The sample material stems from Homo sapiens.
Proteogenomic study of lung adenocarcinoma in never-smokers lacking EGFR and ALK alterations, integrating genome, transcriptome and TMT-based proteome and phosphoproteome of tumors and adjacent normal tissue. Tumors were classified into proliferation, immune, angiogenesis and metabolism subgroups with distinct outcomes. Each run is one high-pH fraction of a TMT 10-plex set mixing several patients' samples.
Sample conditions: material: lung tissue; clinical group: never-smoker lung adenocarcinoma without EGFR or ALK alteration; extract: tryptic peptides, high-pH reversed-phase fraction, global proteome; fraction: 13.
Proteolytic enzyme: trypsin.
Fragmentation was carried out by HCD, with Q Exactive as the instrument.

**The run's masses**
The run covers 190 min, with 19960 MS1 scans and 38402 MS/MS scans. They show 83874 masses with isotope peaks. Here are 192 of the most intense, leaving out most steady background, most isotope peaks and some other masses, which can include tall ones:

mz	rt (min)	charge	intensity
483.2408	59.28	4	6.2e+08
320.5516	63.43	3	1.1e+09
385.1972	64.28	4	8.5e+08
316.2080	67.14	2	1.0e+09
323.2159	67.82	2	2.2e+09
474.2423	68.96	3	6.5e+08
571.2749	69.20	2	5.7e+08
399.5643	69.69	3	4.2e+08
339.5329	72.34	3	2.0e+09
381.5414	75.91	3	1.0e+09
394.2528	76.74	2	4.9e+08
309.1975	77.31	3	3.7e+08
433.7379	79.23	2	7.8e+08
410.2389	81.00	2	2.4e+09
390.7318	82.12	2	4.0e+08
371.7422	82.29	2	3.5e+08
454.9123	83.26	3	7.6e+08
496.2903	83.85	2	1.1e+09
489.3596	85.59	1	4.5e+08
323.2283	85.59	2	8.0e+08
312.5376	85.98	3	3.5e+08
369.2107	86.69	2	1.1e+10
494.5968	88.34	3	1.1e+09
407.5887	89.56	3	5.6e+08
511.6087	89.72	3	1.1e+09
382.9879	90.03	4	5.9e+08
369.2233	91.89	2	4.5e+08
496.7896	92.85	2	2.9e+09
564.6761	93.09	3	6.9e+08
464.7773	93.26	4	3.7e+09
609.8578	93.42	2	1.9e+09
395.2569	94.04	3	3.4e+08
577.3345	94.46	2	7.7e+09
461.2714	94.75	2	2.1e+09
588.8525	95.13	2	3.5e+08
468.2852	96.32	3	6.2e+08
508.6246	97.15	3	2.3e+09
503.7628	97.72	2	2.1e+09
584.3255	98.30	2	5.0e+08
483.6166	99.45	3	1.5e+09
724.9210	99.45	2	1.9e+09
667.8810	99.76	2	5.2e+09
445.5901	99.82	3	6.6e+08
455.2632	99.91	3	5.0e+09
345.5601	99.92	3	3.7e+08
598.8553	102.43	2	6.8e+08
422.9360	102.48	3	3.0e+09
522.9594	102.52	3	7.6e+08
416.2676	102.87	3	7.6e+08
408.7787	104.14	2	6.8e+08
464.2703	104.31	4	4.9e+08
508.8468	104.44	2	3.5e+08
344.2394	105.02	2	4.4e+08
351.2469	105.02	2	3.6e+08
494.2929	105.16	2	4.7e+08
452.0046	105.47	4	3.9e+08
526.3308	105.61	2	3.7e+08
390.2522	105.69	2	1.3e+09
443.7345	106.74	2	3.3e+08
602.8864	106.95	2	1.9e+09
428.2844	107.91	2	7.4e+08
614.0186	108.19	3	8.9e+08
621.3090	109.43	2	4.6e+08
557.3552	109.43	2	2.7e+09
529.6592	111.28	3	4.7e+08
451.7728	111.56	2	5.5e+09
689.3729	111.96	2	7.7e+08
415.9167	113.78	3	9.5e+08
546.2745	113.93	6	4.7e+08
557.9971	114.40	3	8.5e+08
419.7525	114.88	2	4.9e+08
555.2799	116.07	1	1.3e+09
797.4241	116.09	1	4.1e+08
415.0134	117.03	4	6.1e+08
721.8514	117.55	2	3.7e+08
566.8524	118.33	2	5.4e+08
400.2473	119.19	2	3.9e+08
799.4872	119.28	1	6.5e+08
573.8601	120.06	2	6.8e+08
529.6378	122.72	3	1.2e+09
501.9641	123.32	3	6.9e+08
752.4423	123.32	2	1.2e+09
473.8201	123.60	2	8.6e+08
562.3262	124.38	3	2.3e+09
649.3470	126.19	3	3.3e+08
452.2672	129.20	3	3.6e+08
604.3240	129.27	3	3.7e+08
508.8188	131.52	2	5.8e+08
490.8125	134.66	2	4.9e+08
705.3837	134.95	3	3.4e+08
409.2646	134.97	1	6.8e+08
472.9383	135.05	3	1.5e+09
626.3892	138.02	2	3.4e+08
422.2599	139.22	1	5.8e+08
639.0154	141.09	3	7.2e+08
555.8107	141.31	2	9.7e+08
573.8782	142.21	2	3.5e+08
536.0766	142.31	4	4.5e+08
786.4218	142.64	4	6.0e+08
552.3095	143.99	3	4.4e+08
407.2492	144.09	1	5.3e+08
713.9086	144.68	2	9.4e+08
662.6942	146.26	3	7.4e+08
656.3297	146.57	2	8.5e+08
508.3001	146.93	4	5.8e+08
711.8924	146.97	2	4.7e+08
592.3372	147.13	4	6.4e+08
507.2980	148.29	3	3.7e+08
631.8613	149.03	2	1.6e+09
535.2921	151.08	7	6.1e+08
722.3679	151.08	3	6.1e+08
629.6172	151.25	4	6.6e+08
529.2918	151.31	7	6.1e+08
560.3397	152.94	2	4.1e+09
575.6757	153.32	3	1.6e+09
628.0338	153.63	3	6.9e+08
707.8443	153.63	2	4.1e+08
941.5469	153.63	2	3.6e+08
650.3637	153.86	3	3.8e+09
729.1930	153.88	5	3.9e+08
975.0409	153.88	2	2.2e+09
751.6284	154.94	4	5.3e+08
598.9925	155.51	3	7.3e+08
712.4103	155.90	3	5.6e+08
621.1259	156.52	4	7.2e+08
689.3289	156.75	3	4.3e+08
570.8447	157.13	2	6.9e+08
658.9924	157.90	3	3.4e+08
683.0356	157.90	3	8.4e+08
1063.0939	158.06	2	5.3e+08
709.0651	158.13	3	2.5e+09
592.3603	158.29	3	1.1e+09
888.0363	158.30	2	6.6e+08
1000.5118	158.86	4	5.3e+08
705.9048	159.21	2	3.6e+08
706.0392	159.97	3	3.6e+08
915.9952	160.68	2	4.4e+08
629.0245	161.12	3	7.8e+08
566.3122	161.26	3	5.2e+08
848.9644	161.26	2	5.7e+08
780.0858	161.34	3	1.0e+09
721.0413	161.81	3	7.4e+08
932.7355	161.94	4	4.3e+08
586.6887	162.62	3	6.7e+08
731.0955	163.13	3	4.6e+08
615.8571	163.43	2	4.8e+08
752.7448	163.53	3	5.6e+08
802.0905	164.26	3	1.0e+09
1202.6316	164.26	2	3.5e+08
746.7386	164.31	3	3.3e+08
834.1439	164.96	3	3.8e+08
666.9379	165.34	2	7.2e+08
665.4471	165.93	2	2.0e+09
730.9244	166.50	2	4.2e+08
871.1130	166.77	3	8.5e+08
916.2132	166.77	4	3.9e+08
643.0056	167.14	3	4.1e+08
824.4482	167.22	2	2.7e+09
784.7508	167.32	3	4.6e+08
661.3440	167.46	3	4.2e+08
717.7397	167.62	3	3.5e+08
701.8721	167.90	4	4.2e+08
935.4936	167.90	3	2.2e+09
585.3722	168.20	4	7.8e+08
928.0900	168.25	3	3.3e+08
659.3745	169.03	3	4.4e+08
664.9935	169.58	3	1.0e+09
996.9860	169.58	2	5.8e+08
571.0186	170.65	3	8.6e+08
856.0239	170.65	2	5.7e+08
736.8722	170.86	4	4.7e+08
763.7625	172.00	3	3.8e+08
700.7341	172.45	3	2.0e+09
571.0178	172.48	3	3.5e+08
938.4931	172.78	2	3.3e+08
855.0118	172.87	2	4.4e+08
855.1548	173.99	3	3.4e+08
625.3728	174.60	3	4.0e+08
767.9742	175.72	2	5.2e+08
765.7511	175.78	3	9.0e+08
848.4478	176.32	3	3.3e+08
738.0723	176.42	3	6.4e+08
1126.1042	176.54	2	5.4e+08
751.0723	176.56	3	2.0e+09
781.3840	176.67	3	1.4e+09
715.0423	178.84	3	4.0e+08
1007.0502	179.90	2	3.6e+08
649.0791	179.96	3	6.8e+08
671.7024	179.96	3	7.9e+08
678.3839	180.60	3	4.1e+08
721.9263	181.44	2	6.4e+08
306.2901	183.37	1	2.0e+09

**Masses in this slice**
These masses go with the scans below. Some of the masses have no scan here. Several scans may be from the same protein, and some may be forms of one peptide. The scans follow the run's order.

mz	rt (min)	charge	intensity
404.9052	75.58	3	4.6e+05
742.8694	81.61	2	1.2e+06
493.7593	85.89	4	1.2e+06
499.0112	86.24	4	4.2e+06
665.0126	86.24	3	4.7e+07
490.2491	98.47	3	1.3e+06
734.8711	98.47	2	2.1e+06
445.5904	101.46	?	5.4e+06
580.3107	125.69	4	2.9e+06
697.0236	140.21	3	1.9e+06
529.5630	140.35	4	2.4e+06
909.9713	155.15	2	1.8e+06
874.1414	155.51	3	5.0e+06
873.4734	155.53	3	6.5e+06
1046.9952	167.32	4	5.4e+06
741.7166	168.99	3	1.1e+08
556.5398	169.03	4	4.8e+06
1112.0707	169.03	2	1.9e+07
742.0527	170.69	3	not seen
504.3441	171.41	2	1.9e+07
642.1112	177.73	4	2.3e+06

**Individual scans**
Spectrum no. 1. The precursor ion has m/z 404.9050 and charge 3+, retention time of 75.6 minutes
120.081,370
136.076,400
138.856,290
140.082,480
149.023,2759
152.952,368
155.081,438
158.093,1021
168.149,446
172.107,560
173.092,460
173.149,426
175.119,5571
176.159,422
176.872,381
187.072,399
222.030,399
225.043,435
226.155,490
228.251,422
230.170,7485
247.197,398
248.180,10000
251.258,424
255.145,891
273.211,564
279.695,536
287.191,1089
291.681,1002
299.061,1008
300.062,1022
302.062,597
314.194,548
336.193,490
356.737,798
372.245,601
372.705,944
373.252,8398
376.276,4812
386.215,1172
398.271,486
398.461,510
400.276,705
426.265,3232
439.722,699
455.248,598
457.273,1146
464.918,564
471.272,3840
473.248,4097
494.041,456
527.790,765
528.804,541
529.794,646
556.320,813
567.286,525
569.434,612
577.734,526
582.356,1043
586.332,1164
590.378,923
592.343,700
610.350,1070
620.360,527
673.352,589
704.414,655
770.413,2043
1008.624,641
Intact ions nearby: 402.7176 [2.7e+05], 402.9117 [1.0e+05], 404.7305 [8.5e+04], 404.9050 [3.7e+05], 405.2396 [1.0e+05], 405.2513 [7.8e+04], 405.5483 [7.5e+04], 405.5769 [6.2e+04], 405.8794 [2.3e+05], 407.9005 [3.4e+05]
Peak annotations: 158.093 is y1-NH3, 175.119 is y1, 230.170 is intact tag, 255.145 is y2-NH3, 287.191 is b1, 314.194 is b4²⁺, 386.215 is y4, 426.265 is b2-NH3, 455.248 is y9-NH3²⁺, 471.272 is b8²⁺, 473.248 is y5, 586.332 is y6, 610.350 is b4-NH3, 770.413 is y8
Top hit: [+229.1629]-GRPSLSGGPR
Certainty: very high, 99%
From: Zinc finger protein 276 (ZNF276, Q8N554)

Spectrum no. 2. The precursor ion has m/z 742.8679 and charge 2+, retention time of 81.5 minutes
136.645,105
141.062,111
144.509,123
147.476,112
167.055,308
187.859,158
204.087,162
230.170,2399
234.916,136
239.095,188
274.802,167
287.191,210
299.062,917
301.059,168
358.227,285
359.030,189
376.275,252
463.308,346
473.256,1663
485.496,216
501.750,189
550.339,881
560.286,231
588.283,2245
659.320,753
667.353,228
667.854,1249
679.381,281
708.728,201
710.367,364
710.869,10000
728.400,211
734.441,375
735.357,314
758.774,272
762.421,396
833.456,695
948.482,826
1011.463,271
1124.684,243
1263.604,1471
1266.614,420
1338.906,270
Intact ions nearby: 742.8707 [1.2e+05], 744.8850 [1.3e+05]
Peak annotations: 230.170 is intact tag, 287.191 is b1, 358.227 is b2, 376.275 is y1, 463.308 is y2, 473.256 is b3, 550.339 is y3, 560.286 is a4, 588.283 is b4, 659.320 is b5, 679.381 is y4, 710.869 is precursor-CH4SO²⁺, 762.421 is y5-CH4SO, 833.456 is y6-CH4SO, 948.482 is y7-CH4SO
Top hit: [+229.1629]-GADDAM[+15.9949]ESSK[+229.1629]
Certainty: very high, 99%
From: Atlastin-3 (ATL3, Q6DD88)

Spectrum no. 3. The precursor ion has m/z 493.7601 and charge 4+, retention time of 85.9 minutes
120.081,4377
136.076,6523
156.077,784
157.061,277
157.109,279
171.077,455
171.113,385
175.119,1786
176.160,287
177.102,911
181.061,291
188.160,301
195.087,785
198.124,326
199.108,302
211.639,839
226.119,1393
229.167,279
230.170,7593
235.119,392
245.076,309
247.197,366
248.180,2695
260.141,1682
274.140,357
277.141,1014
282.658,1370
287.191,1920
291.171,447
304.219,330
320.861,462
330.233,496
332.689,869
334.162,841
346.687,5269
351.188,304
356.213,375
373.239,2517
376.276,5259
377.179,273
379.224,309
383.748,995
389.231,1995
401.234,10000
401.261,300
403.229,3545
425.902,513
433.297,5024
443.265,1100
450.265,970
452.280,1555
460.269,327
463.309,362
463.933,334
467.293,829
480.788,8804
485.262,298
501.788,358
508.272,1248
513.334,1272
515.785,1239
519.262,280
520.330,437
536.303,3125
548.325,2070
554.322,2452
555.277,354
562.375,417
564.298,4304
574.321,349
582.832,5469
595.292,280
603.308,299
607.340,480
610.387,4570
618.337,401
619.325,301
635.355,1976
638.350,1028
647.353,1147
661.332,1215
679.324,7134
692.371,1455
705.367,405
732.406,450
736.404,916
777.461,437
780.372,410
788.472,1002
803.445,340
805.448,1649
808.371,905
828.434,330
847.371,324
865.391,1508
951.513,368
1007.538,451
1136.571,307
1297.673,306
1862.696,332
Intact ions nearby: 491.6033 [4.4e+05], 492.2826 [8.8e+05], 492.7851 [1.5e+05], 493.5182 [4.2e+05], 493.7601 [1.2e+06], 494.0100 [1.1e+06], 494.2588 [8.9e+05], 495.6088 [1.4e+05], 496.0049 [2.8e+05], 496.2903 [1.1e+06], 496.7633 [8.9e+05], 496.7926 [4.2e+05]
Peak annotations: 120.081 is imm F, 136.076 is imm Y, 195.087 is int(GH), 230.170 is intact tag, 235.119 is int(PH), 245.076 is int(DE), 287.191 is b1, 320.861 is y6³⁺, 351.188 is int(GHR), 373.239 is a2, 376.276 is y1, 383.748 is y4²⁺, 401.234 is b2, 452.280 is y5²⁺, 480.788 is y6²⁺, 513.334 is y2, 536.303 is a3, 554.322 is y7²⁺, 564.298 is b3, 574.321 is y8-NH3²⁺, 582.832 is y8²⁺, 610.387 is y3, 638.350 is y9-H2O²⁺, 647.353 is y9²⁺, 679.324 is b4, 780.372 is a5, 808.371 is b5, 847.371 is b6-H2O, 865.391 is b6
Top hit: [+229.1629]-GNYDEGFGHRPHK[+229.1629]
Certainty: very high, 99%
From: LIM domain and actin-binding protein 1 (LIMA1, Q9UHB6)

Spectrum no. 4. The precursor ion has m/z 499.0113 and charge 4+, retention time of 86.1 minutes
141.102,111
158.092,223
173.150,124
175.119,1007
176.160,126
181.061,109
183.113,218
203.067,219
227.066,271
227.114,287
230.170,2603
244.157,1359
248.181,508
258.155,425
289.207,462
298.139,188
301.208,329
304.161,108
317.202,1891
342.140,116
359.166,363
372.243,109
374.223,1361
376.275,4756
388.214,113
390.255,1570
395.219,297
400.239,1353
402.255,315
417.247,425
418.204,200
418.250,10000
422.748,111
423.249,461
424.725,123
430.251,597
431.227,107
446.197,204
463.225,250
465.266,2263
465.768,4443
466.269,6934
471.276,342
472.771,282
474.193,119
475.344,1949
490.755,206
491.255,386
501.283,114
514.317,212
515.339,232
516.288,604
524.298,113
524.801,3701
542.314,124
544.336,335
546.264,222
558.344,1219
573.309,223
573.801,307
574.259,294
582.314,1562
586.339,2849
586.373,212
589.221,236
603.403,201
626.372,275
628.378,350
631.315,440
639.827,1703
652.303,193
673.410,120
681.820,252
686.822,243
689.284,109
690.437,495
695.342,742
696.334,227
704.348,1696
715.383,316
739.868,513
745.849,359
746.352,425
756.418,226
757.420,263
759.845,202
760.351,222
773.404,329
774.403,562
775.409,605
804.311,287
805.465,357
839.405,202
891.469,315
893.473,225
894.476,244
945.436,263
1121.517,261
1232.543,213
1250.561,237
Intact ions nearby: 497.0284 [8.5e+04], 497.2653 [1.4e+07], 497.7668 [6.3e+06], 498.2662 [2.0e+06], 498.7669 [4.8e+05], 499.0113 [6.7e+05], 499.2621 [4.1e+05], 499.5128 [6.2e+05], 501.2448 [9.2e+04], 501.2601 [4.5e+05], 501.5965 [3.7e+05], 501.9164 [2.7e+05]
Peak annotations: 203.067 is int(DS), 230.170 is intact tag, 289.207 is a1, 298.139 is int(PAE), 317.202 is b1, 359.166 is int(DSR), 376.275 is y1, 390.255 is a2, 400.239 is b2-H2O, 418.250 is b2, 446.197 is int(SRDS), 472.771 is y6-NH3²⁺, 474.193 is int(DDSR), 475.344 is y2, 516.288 is y7-NH3²⁺, 524.801 is y7²⁺, 558.344 is a4, 573.309 is y8-H2O²⁺, 573.801 is y8-NH3²⁺, 582.314 is y8²⁺, 586.339 is b4, 586.373 is y3-NH3, 603.403 is y3, 631.315 is y9-NH3²⁺, 639.827 is y9²⁺, 652.303 is b10²⁺, 673.410 is y4-NH3, 690.437 is y4, 695.342 is y10-H2O²⁺, 704.348 is y10²⁺, 715.383 is b5, 739.868 is y11²⁺, 759.845 is b12²⁺, 760.351 is b12²⁺ 13C, 805.465 is y5, 945.436 is b7
Top hit: [+229.1629]-STPAEDDSRDSQVK[+229.1629]
Certainty: very high, 99%
From: LIM domain and actin-binding protein 1 (LIMA1, Q9UHB6)

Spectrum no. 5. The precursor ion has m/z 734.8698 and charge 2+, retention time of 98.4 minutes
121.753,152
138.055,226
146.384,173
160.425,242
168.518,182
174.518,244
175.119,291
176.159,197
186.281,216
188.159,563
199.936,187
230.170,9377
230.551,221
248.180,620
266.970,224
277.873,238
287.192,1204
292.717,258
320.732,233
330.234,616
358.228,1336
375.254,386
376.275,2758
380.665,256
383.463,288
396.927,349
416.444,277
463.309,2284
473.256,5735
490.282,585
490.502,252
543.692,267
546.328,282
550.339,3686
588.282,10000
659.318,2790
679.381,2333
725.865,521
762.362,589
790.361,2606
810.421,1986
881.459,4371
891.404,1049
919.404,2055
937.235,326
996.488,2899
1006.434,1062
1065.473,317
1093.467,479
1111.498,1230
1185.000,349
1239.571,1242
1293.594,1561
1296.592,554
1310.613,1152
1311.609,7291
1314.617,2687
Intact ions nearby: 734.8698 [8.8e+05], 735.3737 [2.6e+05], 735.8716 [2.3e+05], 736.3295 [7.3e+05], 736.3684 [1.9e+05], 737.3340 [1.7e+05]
Compared with scan 2, the neutral mass is about 16.00 Da lighter. Recurring here: scan 2's b2, b3, b4, b5, y1, y2, y3 and y4.
Peak annotations: 230.170 is intact tag, 287.192 is b1, 330.234 is a2, 358.228 is b2, 376.275 is y1, 463.309 is y2, 473.256 is b3, 550.339 is y3, 588.282 is b4, 659.318 is b5, 679.381 is y4, 725.865 is precursor-H2O²⁺, 762.362 is a6, 790.361 is b6, 810.421 is y5, 881.459 is y6, 891.404 is a7, 919.404 is b7, 996.488 is y7, 1006.434 is b8, 1065.473 is a9, 1093.467 is b9
Top hit: [+229.1629]-GADDAMESSK[+229.1629]
Certainty: very high, 99%
From: Atlastin-3 (ATL3, Q6DD88)

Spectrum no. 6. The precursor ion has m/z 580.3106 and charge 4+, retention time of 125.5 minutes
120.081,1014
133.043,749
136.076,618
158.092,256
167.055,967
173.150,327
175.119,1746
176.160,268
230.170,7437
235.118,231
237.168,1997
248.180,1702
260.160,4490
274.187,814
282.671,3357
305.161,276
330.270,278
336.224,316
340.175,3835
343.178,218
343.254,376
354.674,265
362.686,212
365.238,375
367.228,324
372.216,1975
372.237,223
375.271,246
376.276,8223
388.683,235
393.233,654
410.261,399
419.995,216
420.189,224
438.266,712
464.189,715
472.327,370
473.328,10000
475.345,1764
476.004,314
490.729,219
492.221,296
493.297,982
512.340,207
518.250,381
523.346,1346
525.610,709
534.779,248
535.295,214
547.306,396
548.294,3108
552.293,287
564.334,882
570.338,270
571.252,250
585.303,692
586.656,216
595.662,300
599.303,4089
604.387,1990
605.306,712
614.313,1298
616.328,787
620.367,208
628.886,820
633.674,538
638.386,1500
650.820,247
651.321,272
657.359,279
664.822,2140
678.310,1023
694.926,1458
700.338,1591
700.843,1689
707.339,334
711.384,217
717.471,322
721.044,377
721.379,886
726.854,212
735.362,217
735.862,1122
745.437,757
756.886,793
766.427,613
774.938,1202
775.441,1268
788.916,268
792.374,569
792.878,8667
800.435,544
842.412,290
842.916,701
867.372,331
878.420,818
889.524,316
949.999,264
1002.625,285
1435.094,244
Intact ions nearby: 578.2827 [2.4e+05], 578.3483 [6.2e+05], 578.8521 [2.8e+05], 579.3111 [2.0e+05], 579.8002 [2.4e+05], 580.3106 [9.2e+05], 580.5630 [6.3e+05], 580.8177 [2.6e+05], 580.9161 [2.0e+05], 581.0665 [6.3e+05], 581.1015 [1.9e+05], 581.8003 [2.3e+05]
Peak annotations: 230.170 is intact tag, 367.228 is b1, 376.276 is y1, 438.266 is b2, 475.345 is y2, 534.779 is b10²⁺, 599.303 is b11²⁺, 604.387 is y3, 664.822 is b12²⁺, 700.338 is b13²⁺, 700.843 is b13²⁺ 13C, 717.471 is y4, 726.854 is b14-H2O²⁺, 735.862 is b14²⁺, 792.374 is b15-H2O²⁺, 800.435 is b6
Top hit: [+229.1629]-HAPGAHGGPGEMAAMIEVK[+229.1629]
Certainty: very high, 99%
From: Cadherin-5 (CDH5, P33151)

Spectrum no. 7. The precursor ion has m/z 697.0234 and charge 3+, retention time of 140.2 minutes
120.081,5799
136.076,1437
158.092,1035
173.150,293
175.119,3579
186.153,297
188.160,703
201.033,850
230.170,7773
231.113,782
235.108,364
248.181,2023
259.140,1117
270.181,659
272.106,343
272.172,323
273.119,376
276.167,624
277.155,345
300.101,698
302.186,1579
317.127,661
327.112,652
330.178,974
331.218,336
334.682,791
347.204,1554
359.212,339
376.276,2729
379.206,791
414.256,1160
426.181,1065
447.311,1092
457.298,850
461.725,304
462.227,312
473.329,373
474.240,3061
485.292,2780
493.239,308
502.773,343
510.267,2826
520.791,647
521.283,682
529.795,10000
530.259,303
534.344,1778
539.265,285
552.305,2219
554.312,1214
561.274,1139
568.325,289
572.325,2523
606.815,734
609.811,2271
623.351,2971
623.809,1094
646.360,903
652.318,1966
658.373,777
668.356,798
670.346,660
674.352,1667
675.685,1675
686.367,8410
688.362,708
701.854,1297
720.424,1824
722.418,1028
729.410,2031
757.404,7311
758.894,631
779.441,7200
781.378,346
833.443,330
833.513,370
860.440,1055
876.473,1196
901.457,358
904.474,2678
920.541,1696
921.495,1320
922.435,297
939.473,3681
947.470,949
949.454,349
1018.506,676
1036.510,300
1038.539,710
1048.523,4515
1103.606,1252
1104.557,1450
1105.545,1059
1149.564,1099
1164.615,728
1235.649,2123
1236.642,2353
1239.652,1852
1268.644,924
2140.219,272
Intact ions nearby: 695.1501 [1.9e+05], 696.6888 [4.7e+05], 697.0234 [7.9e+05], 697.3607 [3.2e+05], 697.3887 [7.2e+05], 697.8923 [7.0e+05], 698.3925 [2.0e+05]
Peak annotations: 120.081 is imm F, 136.076 is imm Y, 158.092 is y1-NH3, 175.119 is y1, 230.170 is intact tag, 235.108 is int(YA), 259.140 is y2-NH3, 270.181 is int(GVL), 273.119 is int(ASN), 276.167 is y2, 277.155 is int(LY), 317.127 is int(VC[+57.0215]G), 330.178 is y3-NH3, 347.204 is y3, 414.256 is b2, 457.298 is a3, 461.725 is y8-NH3²⁺, 462.227 is y8-NH3²⁺ 13C, 485.292 is b3, 493.239 is y4-NH3, 510.267 is y4, 554.312 is b4-H2O, 572.325 is b4, 623.351 is y5, 658.373 is a5, 668.356 is b5-H2O, 675.685 is precursor-CH4SO³⁺, 686.367 is b5, 722.418 is y6, 729.410 is a6, 757.404 is b6, 779.441 is y7, 876.473 is a7, 904.474 is b7, 939.473 is y8, 1038.539 is y9, 1268.644 is y11-CH4SO
Top hit: [+229.1629]-PSASNAFM[+15.9949]VC[+57.0215]GVLYATR
Certainty: high, 90%
From: Olfactomedin-4 (OLFM4, Q6UX06)

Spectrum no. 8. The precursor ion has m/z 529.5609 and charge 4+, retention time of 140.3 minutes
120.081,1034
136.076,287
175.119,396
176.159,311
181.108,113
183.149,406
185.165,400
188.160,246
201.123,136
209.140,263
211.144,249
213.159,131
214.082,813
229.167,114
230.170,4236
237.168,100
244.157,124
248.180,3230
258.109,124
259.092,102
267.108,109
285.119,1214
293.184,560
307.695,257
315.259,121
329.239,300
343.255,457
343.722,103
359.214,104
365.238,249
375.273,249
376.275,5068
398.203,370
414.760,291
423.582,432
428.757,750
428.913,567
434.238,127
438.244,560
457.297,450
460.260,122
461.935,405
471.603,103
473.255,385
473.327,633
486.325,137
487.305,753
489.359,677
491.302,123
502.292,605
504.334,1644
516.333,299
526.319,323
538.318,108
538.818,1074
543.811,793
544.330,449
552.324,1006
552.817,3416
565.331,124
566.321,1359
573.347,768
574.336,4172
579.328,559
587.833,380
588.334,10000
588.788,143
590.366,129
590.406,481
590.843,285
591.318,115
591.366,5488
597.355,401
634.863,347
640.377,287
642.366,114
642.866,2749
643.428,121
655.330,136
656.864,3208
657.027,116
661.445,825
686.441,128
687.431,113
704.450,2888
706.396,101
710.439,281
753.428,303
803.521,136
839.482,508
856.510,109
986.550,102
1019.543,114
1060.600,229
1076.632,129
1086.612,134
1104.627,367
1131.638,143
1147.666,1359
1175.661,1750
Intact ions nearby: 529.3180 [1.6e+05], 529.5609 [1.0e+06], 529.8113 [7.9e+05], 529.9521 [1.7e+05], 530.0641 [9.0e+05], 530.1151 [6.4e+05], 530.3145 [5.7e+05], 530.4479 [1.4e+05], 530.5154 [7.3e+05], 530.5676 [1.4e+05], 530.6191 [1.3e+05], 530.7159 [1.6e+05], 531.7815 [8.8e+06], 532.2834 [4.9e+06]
Peak annotations: 120.081 is imm F, 185.165 is int(VL-CO), 201.123 is int(LS), 213.159 is int(VL), 230.170 is intact tag, 244.157 is y2-NH3²⁺, 307.695 is b3²⁺, 329.239 is b1, 343.722 is y4-H2O²⁺, 376.275 is y1, 428.757 is b5²⁺, 438.244 is b9³⁺, 486.325 is y2-H2O, 487.305 is y2-NH3, 502.292 is b6²⁺, 504.334 is y2, 543.811 is b7-H2O²⁺, 552.817 is b7²⁺, 574.336 is y3-NH3, 579.328 is b8-H2O²⁺, 588.334 is b8²⁺, 591.366 is y3, 597.355 is b3-NH3, 656.864 is b9²⁺, 686.441 is y4-H2O, 704.450 is y4, 706.396 is b10²⁺, 710.439 is b4-NH3, 803.521 is y5, 839.482 is b5-NH3, 856.510 is b5, 986.550 is b6-NH3, 1076.632 is a7, 1086.612 is b7-H2O, 1104.627 is b7, 1147.666 is a8, 1175.661 is b8
Top hit: [+229.1629]-VERLEFTAHVLSQK[+229.1629]
Certainty: very high, 99%
From: Olfactomedin-4 (OLFM4, Q6UX06)

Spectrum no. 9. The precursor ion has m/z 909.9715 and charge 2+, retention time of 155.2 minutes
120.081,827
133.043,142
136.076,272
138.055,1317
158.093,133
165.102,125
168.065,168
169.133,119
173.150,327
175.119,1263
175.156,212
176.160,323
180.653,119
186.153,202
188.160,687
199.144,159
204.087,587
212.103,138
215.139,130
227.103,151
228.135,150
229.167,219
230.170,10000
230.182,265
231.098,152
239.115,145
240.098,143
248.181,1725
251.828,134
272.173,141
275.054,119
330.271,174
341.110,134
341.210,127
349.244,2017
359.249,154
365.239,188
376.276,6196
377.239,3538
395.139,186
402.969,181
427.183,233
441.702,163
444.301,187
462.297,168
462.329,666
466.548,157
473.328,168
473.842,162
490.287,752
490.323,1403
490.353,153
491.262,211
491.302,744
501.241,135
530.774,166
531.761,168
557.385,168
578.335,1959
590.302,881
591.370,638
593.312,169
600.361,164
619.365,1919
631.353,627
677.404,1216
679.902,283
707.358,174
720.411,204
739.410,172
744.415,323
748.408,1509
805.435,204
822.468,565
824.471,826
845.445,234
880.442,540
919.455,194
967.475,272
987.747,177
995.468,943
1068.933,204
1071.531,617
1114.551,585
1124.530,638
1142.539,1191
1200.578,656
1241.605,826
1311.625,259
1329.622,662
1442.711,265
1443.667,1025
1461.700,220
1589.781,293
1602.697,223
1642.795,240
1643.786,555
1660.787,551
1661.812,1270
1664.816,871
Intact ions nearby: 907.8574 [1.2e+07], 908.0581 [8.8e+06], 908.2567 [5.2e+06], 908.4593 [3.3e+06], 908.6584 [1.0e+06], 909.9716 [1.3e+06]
Peak annotations: 120.081 is imm F, 133.043 is imm C(cam), 230.170 is intact tag, 349.244 is a1, 359.249 is y1-NH3, 376.276 is y1, 377.239 is b1, 395.139 is int(C[+57.0215]SF), 462.329 is a2, 490.323 is b2, 491.302 is y2, 578.335 is y3, 591.370 is a3, 619.365 is b3, 677.404 is y4, 720.411 is a4, 748.408 is b4, 824.471 is y5, 967.475 is a6, 995.468 is b6, 1071.531 is y7, 1114.551 is a7, 1124.530 is b7-H2O, 1142.539 is b7, 1200.578 is y8, 1241.605 is b8, 1329.622 is y9, 1442.711 is y10, 1443.667 is b10
Top hit: [+229.1629]-FIEEC[+57.0215]SFVSDK[+229.1629]
Certainty: very high, 99%
From: DENN domain-containing protein 4C (DENND4C, Q5VZ89) (or a close relative)

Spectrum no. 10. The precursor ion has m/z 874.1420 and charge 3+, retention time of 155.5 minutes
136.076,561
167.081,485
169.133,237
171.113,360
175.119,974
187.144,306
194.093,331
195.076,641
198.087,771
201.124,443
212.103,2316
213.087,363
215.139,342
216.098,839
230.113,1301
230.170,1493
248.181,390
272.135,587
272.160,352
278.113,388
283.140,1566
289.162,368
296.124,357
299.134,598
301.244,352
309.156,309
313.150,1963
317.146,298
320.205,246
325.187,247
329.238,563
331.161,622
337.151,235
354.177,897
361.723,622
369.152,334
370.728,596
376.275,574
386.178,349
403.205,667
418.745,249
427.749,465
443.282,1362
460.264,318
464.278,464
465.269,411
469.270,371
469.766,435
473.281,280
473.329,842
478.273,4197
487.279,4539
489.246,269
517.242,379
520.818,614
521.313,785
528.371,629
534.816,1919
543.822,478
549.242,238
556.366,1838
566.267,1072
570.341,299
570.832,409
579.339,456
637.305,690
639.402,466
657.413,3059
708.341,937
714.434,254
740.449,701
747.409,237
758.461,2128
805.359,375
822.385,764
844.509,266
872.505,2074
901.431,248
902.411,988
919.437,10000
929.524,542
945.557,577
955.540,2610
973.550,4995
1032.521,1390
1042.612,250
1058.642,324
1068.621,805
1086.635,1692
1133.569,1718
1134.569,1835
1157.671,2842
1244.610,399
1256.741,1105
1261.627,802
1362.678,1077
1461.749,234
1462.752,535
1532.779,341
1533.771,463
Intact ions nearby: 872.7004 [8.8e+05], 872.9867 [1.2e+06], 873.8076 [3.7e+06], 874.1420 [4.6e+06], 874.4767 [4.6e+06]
Peak annotations: 136.076 is imm Y, 171.113 is int(AV), 175.119 is y1, 187.144 is int(LT-CO), 198.087 is int(TN-H2O), 201.124 is int(VT), 212.103 is int(PN), 215.139 is int(LT), 216.098 is int(TN), 230.113 is int(TQ), 230.170 is intact tag, 272.135 is y2-NH3, 272.160 is int(AVT), 278.113 is int(YN), 283.140 is int(PNA), 289.162 is y2, 299.134 is int(TTN-H2O), 301.244 is a1, 313.150 is int(TQT-H2O), 317.146 is int(TTN), 325.187 is int(LPN), 329.238 is b1, 331.161 is int(TQT), 354.177 is int(PNAA), 386.178 is y3-NH3, 403.205 is y3, 443.282 is b2, 517.242 is int(PNAAY), 528.371 is a3, 549.242 is y4-NH3, 556.366 is b3, 566.267 is y4, 637.305 is y5, 639.402 is b4-H2O, 657.413 is b4, 708.341 is y6, 740.449 is b5-H2O, 758.461 is b5, 805.359 is y7-NH3, 822.385 is y7, 844.509 is a6, 872.505 is b6, 902.411 is y8-NH3, 919.437 is y8, 945.557 is a7, 955.540 is b7-H2O, 973.550 is b7, 1032.521 is y9, 1058.642 is a8, 1068.621 is b8-H2O, 1086.635 is b8, 1133.569 is y10, 1134.569 is y10 13C, 1157.671 is b9, 1244.610 is y11-NH3, 1256.741 is b10, 1261.627 is y11, 1362.678 is y12, 1461.749 is y13, 1462.752 is y13 13C, 1532.779 is y14, 1533.771 is y14 13C
Top hit: [+229.1629]-VNLTTNTIAVTQTLPNAAYNNR at M+2
Certainty: very high, 99%
From: Olfactomedin-4 (OLFM4, Q6UX06)

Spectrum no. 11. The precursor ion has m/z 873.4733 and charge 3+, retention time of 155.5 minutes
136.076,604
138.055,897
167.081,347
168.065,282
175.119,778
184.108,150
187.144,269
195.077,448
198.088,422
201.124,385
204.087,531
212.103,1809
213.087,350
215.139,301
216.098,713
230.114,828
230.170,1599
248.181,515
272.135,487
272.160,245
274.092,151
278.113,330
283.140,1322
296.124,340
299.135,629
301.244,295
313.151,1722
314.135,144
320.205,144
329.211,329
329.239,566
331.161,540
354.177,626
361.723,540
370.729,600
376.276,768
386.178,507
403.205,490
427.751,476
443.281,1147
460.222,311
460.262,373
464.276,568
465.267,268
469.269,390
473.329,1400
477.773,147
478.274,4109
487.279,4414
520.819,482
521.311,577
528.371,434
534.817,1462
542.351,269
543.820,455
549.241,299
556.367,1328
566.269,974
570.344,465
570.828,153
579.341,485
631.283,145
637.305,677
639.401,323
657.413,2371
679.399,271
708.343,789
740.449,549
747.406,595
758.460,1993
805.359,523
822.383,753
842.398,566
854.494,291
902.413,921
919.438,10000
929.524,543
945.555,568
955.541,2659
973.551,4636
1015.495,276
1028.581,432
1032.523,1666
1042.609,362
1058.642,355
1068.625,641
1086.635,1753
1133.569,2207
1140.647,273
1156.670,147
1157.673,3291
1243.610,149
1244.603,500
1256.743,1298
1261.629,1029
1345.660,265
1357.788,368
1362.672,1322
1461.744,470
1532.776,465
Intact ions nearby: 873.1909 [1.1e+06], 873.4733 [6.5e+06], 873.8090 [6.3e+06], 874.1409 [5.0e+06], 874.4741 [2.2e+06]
Peak annotations: 136.076 is imm Y, 175.119 is y1, 184.108 is int(PN-CO), 187.144 is int(LT-CO), 198.088 is int(TN-H2O), 201.124 is int(VT), 212.103 is int(PN), 215.139 is int(LT), 216.098 is int(TN), 230.114 is int(TQ), 230.170 is intact tag, 272.135 is y2-NH3, 272.160 is int(AVT), 278.113 is int(YN), 283.140 is int(PNA), 301.244 is a1, 313.151 is int(TQT-H2O), 329.239 is b1, 331.161 is int(TQT), 354.177 is int(PNAA), 386.178 is y3-NH3, 403.205 is y3, 443.281 is b2, 460.222 is y8²⁺, 528.371 is a3, 549.241 is y4-NH3, 556.367 is b3, 566.269 is y4, 631.283 is int(PNAAYN), 637.305 is y5, 639.401 is b4-H2O, 657.413 is b4, 708.343 is y6, 740.449 is b5-H2O, 758.460 is b5, 805.359 is y7-NH3, 822.383 is y7, 854.494 is b6-H2O, 902.413 is y8-NH3, 919.438 is y8, 945.555 is a7, 955.541 is b7-H2O, 973.551 is b7, 1015.495 is y9-NH3, 1032.523 is y9, 1058.642 is a8, 1068.625 is b8-H2O, 1086.635 is b8, 1133.569 is y10, 1140.647 is b9-NH3, 1157.673 is b9, 1243.610 is y11-H2O, 1244.603 is y11-NH3, 1256.743 is b10, 1261.629 is y11, 1345.660 is y12-NH3, 1357.788 is b11, 1362.672 is y12, 1461.744 is y13, 1532.776 is y14
Top hit: [+229.1629]-VNLTTNTIAVTQTLPNAAYNNR
Certainty: very high, 99%
From: Olfactomedin-4 (OLFM4, Q6UX06)

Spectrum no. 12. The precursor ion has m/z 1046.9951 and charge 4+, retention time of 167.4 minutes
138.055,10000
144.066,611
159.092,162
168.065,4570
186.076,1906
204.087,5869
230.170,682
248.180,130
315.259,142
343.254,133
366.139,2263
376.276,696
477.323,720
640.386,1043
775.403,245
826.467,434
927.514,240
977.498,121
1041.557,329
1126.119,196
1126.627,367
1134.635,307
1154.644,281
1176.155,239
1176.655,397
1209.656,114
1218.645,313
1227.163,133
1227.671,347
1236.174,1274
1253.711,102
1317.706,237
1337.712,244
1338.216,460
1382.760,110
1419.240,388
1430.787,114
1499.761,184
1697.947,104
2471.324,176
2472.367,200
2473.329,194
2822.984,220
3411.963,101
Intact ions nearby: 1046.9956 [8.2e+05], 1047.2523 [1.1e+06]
Peak annotations: 138.055 is HexNAc fragment oxonium, 144.066 is HexNAc fragment oxonium, 159.092 is imm W, 168.065 is HexNAc-2H2O oxonium, 186.076 is HexNAc-H2O oxonium, 204.087 is HexNAc oxonium, 230.170 is intact tag, 315.259 is a1, 343.254 is b1, 366.139 is HexHexNAc oxonium, 376.276 is y1, 477.323 is y2, 640.386 is y3, 826.467 is y4, 927.514 is y5, 1041.557 is y6, 1134.635 is Y0²⁺, 1154.644 is y7, 1236.174 is Y1²⁺, 1253.711 is y8, 1337.712 is Y2²⁺, 1338.216 is Y2²⁺ 13C, 1499.761 is Y4²⁺, 2471.324 is Y1
Top hit: [+229.1629]-LNDTTLQVLNTWYTK[+229.1629] with an N-glycan of about 1915 Da, composition not settled, taking the precursor as the M+2 isotope peak
Certainty: high, 90%
From: Olfactomedin-4 (OLFM4, Q6UX06)

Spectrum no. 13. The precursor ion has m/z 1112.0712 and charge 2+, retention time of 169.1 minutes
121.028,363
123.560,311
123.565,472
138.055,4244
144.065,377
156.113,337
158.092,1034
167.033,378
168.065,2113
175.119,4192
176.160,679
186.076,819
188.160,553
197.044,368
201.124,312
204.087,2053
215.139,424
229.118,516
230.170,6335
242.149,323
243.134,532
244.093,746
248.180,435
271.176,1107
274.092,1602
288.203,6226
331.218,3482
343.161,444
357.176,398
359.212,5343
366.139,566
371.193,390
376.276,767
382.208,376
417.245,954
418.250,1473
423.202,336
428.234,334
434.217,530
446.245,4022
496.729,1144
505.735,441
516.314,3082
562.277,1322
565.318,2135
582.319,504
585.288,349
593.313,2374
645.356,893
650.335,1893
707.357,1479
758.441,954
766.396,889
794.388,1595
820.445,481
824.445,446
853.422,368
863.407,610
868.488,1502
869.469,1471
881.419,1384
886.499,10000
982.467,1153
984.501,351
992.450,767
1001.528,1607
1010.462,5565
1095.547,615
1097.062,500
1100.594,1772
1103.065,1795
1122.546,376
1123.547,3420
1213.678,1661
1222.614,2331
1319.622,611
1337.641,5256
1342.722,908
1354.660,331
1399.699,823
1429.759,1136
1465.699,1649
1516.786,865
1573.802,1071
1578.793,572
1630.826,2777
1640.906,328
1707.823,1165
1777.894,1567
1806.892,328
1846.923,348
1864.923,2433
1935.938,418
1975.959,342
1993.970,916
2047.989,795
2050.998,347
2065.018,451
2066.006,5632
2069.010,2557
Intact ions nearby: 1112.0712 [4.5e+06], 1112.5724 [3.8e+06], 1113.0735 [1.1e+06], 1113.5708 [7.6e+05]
Peak annotations: 158.092 is y1-NH3, 175.119 is y1, 201.124 is int(EV-CO), 215.139 is int(EI-CO), 229.118 is int(EV), 230.170 is intact tag, 242.149 is int(QL), 243.134 is int(EI), 244.093 is int(DQ), 271.176 is y2-NH3, 288.203 is y2, 331.218 is a1, 343.161 is int(VDQ), 357.176 is int(DQL), 359.212 is b1, 371.193 is int(QLE), 417.245 is y3, 418.250 is a2, 428.234 is b2-H2O, 446.245 is b2, 516.314 is y4, 565.318 is a3, 593.313 is b3, 645.356 is y5, 650.335 is b4, 707.357 is b5, 758.441 is y6, 766.396 is a6, 794.388 is b6, 853.422 is a7, 863.407 is b7-H2O, 868.488 is y7-H2O, 869.469 is y7-NH3, 881.419 is b7, 886.499 is y7, 982.467 is a8, 984.501 is y8-NH3, 992.450 is b8-H2O, 1001.528 is y8, 1010.462 is b8, 1095.547 is a9, 1100.594 is y9, 1103.065 is precursor-H2O²⁺, 1123.547 is b9, 1213.678 is y10, 1222.614 is b10, 1319.622 is b11-H2O, 1337.641 is b11, 1342.722 is y11, 1429.759 is y12, 1465.699 is b12, 1516.786 is y13, 1573.802 is y14, 1578.793 is b13, 1630.826 is y15, 1707.823 is b14, 1777.894 is y16, 1806.892 is b15, 1846.923 is y17-H2O, 1864.923 is y17, 1935.938 is b16
Top hit: [+229.1629]-ESFGGSSEIVDQLEVEIR
Certainty: very high, 99%
From: Olfactomedin-4 (OLFM4, Q6UX06)

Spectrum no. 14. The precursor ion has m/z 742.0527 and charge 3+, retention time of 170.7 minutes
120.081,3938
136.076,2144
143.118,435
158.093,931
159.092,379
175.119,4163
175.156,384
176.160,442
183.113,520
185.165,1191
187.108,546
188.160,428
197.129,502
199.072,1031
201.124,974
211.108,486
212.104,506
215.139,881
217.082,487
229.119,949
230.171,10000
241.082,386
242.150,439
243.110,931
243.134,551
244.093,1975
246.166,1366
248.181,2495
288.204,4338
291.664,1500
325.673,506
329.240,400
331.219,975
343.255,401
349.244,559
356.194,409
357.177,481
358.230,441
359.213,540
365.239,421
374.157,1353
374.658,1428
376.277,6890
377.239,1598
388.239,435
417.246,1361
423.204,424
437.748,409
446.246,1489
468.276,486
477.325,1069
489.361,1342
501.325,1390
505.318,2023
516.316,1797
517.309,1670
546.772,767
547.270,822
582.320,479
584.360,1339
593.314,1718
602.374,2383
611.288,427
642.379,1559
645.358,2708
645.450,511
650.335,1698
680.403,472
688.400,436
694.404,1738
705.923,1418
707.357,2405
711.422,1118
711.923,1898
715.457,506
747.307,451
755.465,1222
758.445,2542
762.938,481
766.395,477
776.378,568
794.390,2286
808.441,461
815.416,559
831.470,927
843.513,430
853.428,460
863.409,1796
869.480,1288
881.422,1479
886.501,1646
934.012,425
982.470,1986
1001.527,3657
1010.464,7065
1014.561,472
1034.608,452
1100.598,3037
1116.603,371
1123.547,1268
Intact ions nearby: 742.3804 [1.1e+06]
Peak annotations: 120.081 is imm F, 158.093 is y1-NH3, 175.119 is y1, 199.072 is int(SE-H2O), 201.124 is int(EV-CO), 211.108 is int(EV-H2O), 215.139 is int(EI-CO), 217.082 is int(SE), 229.119 is int(EV), 230.171 is intact tag, 242.150 is int(QL), 243.134 is int(EI), 244.093 is int(DQ), 288.204 is y2, 331.219 is a1, 357.177 is int(DQL), 359.213 is b1, 417.246 is y3, 446.246 is b2, 516.316 is y4, 593.314 is b3, 645.358 is y5, 650.335 is b4, 707.357 is b5, 758.445 is y6, 766.395 is a6, 776.378 is b6-H2O, 794.390 is b6, 853.428 is a7, 863.409 is b7-H2O, 869.480 is y7-NH3, 881.422 is b7, 886.501 is y7, 982.470 is a8, 1001.527 is y8, 1010.464 is b8, 1100.598 is y9, 1123.547 is b9
Top hit: [+229.1629]-ESFGGSSEIVDQLEVEIR at M+1
Certainty: very high, 99%
From: Olfactomedin-4 (OLFM4, Q6UX06)

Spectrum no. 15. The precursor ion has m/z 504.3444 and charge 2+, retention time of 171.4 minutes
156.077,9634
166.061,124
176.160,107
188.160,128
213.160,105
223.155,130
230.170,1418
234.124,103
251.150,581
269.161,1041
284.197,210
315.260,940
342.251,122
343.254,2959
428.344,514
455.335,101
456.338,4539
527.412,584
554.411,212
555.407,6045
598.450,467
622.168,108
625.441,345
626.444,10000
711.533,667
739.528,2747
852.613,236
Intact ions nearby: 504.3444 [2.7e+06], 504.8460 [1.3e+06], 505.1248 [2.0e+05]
Peak annotations: 156.077 is y1, 213.160 is int(LV), 230.170 is intact tag, 251.150 is y2-H2O, 269.161 is y2, 284.197 is int(LVA), 315.260 is a1, 343.254 is b1, 428.344 is a2, 456.338 is b2, 527.412 is a3, 555.407 is b3, 598.450 is a4, 626.444 is b4, 711.533 is a5, 739.528 is b5, 852.613 is b6
Top hit: [+229.1629]-LLVALLH
Certainty: very high, 98%
From: Annexin A13 (ANXA13, P27216)

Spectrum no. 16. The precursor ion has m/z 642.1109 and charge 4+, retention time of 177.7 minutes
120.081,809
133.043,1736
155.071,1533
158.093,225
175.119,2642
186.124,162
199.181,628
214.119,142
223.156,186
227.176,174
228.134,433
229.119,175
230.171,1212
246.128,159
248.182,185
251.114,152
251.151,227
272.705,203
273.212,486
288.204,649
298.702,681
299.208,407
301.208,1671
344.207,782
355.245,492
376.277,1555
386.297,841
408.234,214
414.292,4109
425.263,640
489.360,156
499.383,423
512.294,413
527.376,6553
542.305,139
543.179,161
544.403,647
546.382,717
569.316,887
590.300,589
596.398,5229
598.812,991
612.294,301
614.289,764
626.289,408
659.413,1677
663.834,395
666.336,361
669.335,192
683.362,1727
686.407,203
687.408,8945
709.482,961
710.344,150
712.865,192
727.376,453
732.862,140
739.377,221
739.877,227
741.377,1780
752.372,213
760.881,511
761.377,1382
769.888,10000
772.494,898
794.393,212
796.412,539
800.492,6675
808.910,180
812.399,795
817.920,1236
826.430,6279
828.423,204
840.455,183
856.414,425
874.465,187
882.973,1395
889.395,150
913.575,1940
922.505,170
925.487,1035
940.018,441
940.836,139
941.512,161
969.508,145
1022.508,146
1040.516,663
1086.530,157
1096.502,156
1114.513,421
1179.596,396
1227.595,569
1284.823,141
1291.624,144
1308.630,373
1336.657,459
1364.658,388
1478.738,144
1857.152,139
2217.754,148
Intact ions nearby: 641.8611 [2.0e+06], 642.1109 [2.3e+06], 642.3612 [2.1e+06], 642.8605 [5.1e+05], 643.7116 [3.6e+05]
Peak annotations: 133.043 is imm C(cam), 158.093 is y1-NH3, 175.119 is y1, 199.181 is int(IL-CO), 214.119 is int(GGV), 223.156 is int(HI-CO), 227.176 is int(IL), 228.134 is int(LGG), 229.119 is int(VE), 230.171 is intact tag, 251.151 is int(HI), 273.212 is a1, 288.204 is y2, 301.208 is b1, 386.297 is a2, 408.234 is y3-NH3, 414.292 is b2, 425.263 is y3, 499.383 is a3, 512.294 is y4, 527.376 is b3, 569.316 is y5, 590.300 is y10-NH3²⁺, 598.812 is y10²⁺, 659.413 is a4, 666.336 is y6-NH3, 683.362 is y6, 687.408 is b4, 712.865 is y12²⁺, 732.862 is y13-NH3²⁺, 741.377 is y13²⁺, 760.881 is y14-H2O²⁺, 761.377 is y14-NH3²⁺, 769.888 is y14²⁺, 772.494 is a5, 794.393 is y7-H2O, 800.492 is b5, 812.399 is y7, 817.920 is y15-NH3²⁺, 826.430 is y15²⁺, 874.465 is y16-NH3²⁺, 882.973 is y16²⁺, 913.575 is b6, 925.487 is y8, 1022.508 is y9-H2O, 1040.516 is y9, 1179.596 is y10-NH3, 1308.630 is y11-NH3
Top hit: [+229.1629]-AILC[+57.0215]LLLGGVERDLENGSHIR at M+1
Certainty: very high, 99%
From: DNA replication licensing factor MCM3 (MCM3, P25205)

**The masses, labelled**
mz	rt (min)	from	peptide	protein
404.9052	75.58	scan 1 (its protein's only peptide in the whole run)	[+229.1629]-GRPSLSGGPR	ZNF276 (rests on one peptide)
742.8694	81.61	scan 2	[+229.1629]-GADDAM[+15.9949]ESSK[+229.1629]	ATL3
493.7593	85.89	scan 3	[+229.1629]-GNYDEGFGHRPHK[+229.1629]	LIMA1
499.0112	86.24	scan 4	[+229.1629]-STPAEDDSRDSQVK[+229.1629]	LIMA1
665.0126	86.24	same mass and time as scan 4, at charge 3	[+229.1629]-STPAEDDSRDSQVK[+229.1629]	LIMA1
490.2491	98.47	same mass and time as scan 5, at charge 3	[+229.1629]-GADDAMESSK[+229.1629]	ATL3
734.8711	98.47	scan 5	[+229.1629]-GADDAMESSK[+229.1629]	ATL3
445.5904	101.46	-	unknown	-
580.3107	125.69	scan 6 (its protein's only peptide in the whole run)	[+229.1629]-HAPGAHGGPGEMAAMIEVK[+229.1629]	CDH5 (rests on one peptide)
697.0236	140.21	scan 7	[+229.1629]-PSASNAFM[+15.9949]VC[+57.0215]GVLYATR	OLFM4
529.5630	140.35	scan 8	[+229.1629]-VERLEFTAHVLSQK[+229.1629]	OLFM4
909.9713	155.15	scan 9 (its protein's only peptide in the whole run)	[+229.1629]-FIEEC[+57.0215]SFVSDK[+229.1629]	DENND4C (or a close relative) (rests on one peptide)
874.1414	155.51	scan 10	[+229.1629]-VNLTTNTIAVTQTLPNAAYNNR at M+2	OLFM4
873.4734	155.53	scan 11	[+229.1629]-VNLTTNTIAVTQTLPNAAYNNR	OLFM4
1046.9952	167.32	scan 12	[+229.1629]-LNDTTLQVLNTWYTK[+229.1629] with an N-glycan of about 1915 Da, composition not settled, taking the precursor as the M+2 isotope peak	OLFM4
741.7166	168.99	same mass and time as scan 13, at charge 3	[+229.1629]-ESFGGSSEIVDQLEVEIR	OLFM4
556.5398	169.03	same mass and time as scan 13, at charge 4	[+229.1629]-ESFGGSSEIVDQLEVEIR	OLFM4
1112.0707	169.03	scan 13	[+229.1629]-ESFGGSSEIVDQLEVEIR	OLFM4
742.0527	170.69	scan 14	[+229.1629]-ESFGGSSEIVDQLEVEIR at M+1	OLFM4
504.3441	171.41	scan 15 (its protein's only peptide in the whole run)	[+229.1629]-LLVALLH	ANXA13 (rests on one peptide)
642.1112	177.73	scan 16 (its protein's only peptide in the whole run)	[+229.1629]-AILC[+57.0215]LLLGGVERDLENGSHIR at M+1	MCM3 (rests on one peptide)

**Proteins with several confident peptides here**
- Scans 3 and 4: 2 peptides of LIM domain and actin-binding protein 1 (LIMA1, Q9UHB6). These scans cover residues 336-349 and 450-462 of its 759 residues.
- Scans 7, 8, 10, 11, 12, 13 and 14: 5 peptides of Olfactomedin-4 (OLFM4, Q6UX06). These scans cover residues 99-112, 175-192, 351-372, 410-424 and 428-444 of its 510 residues.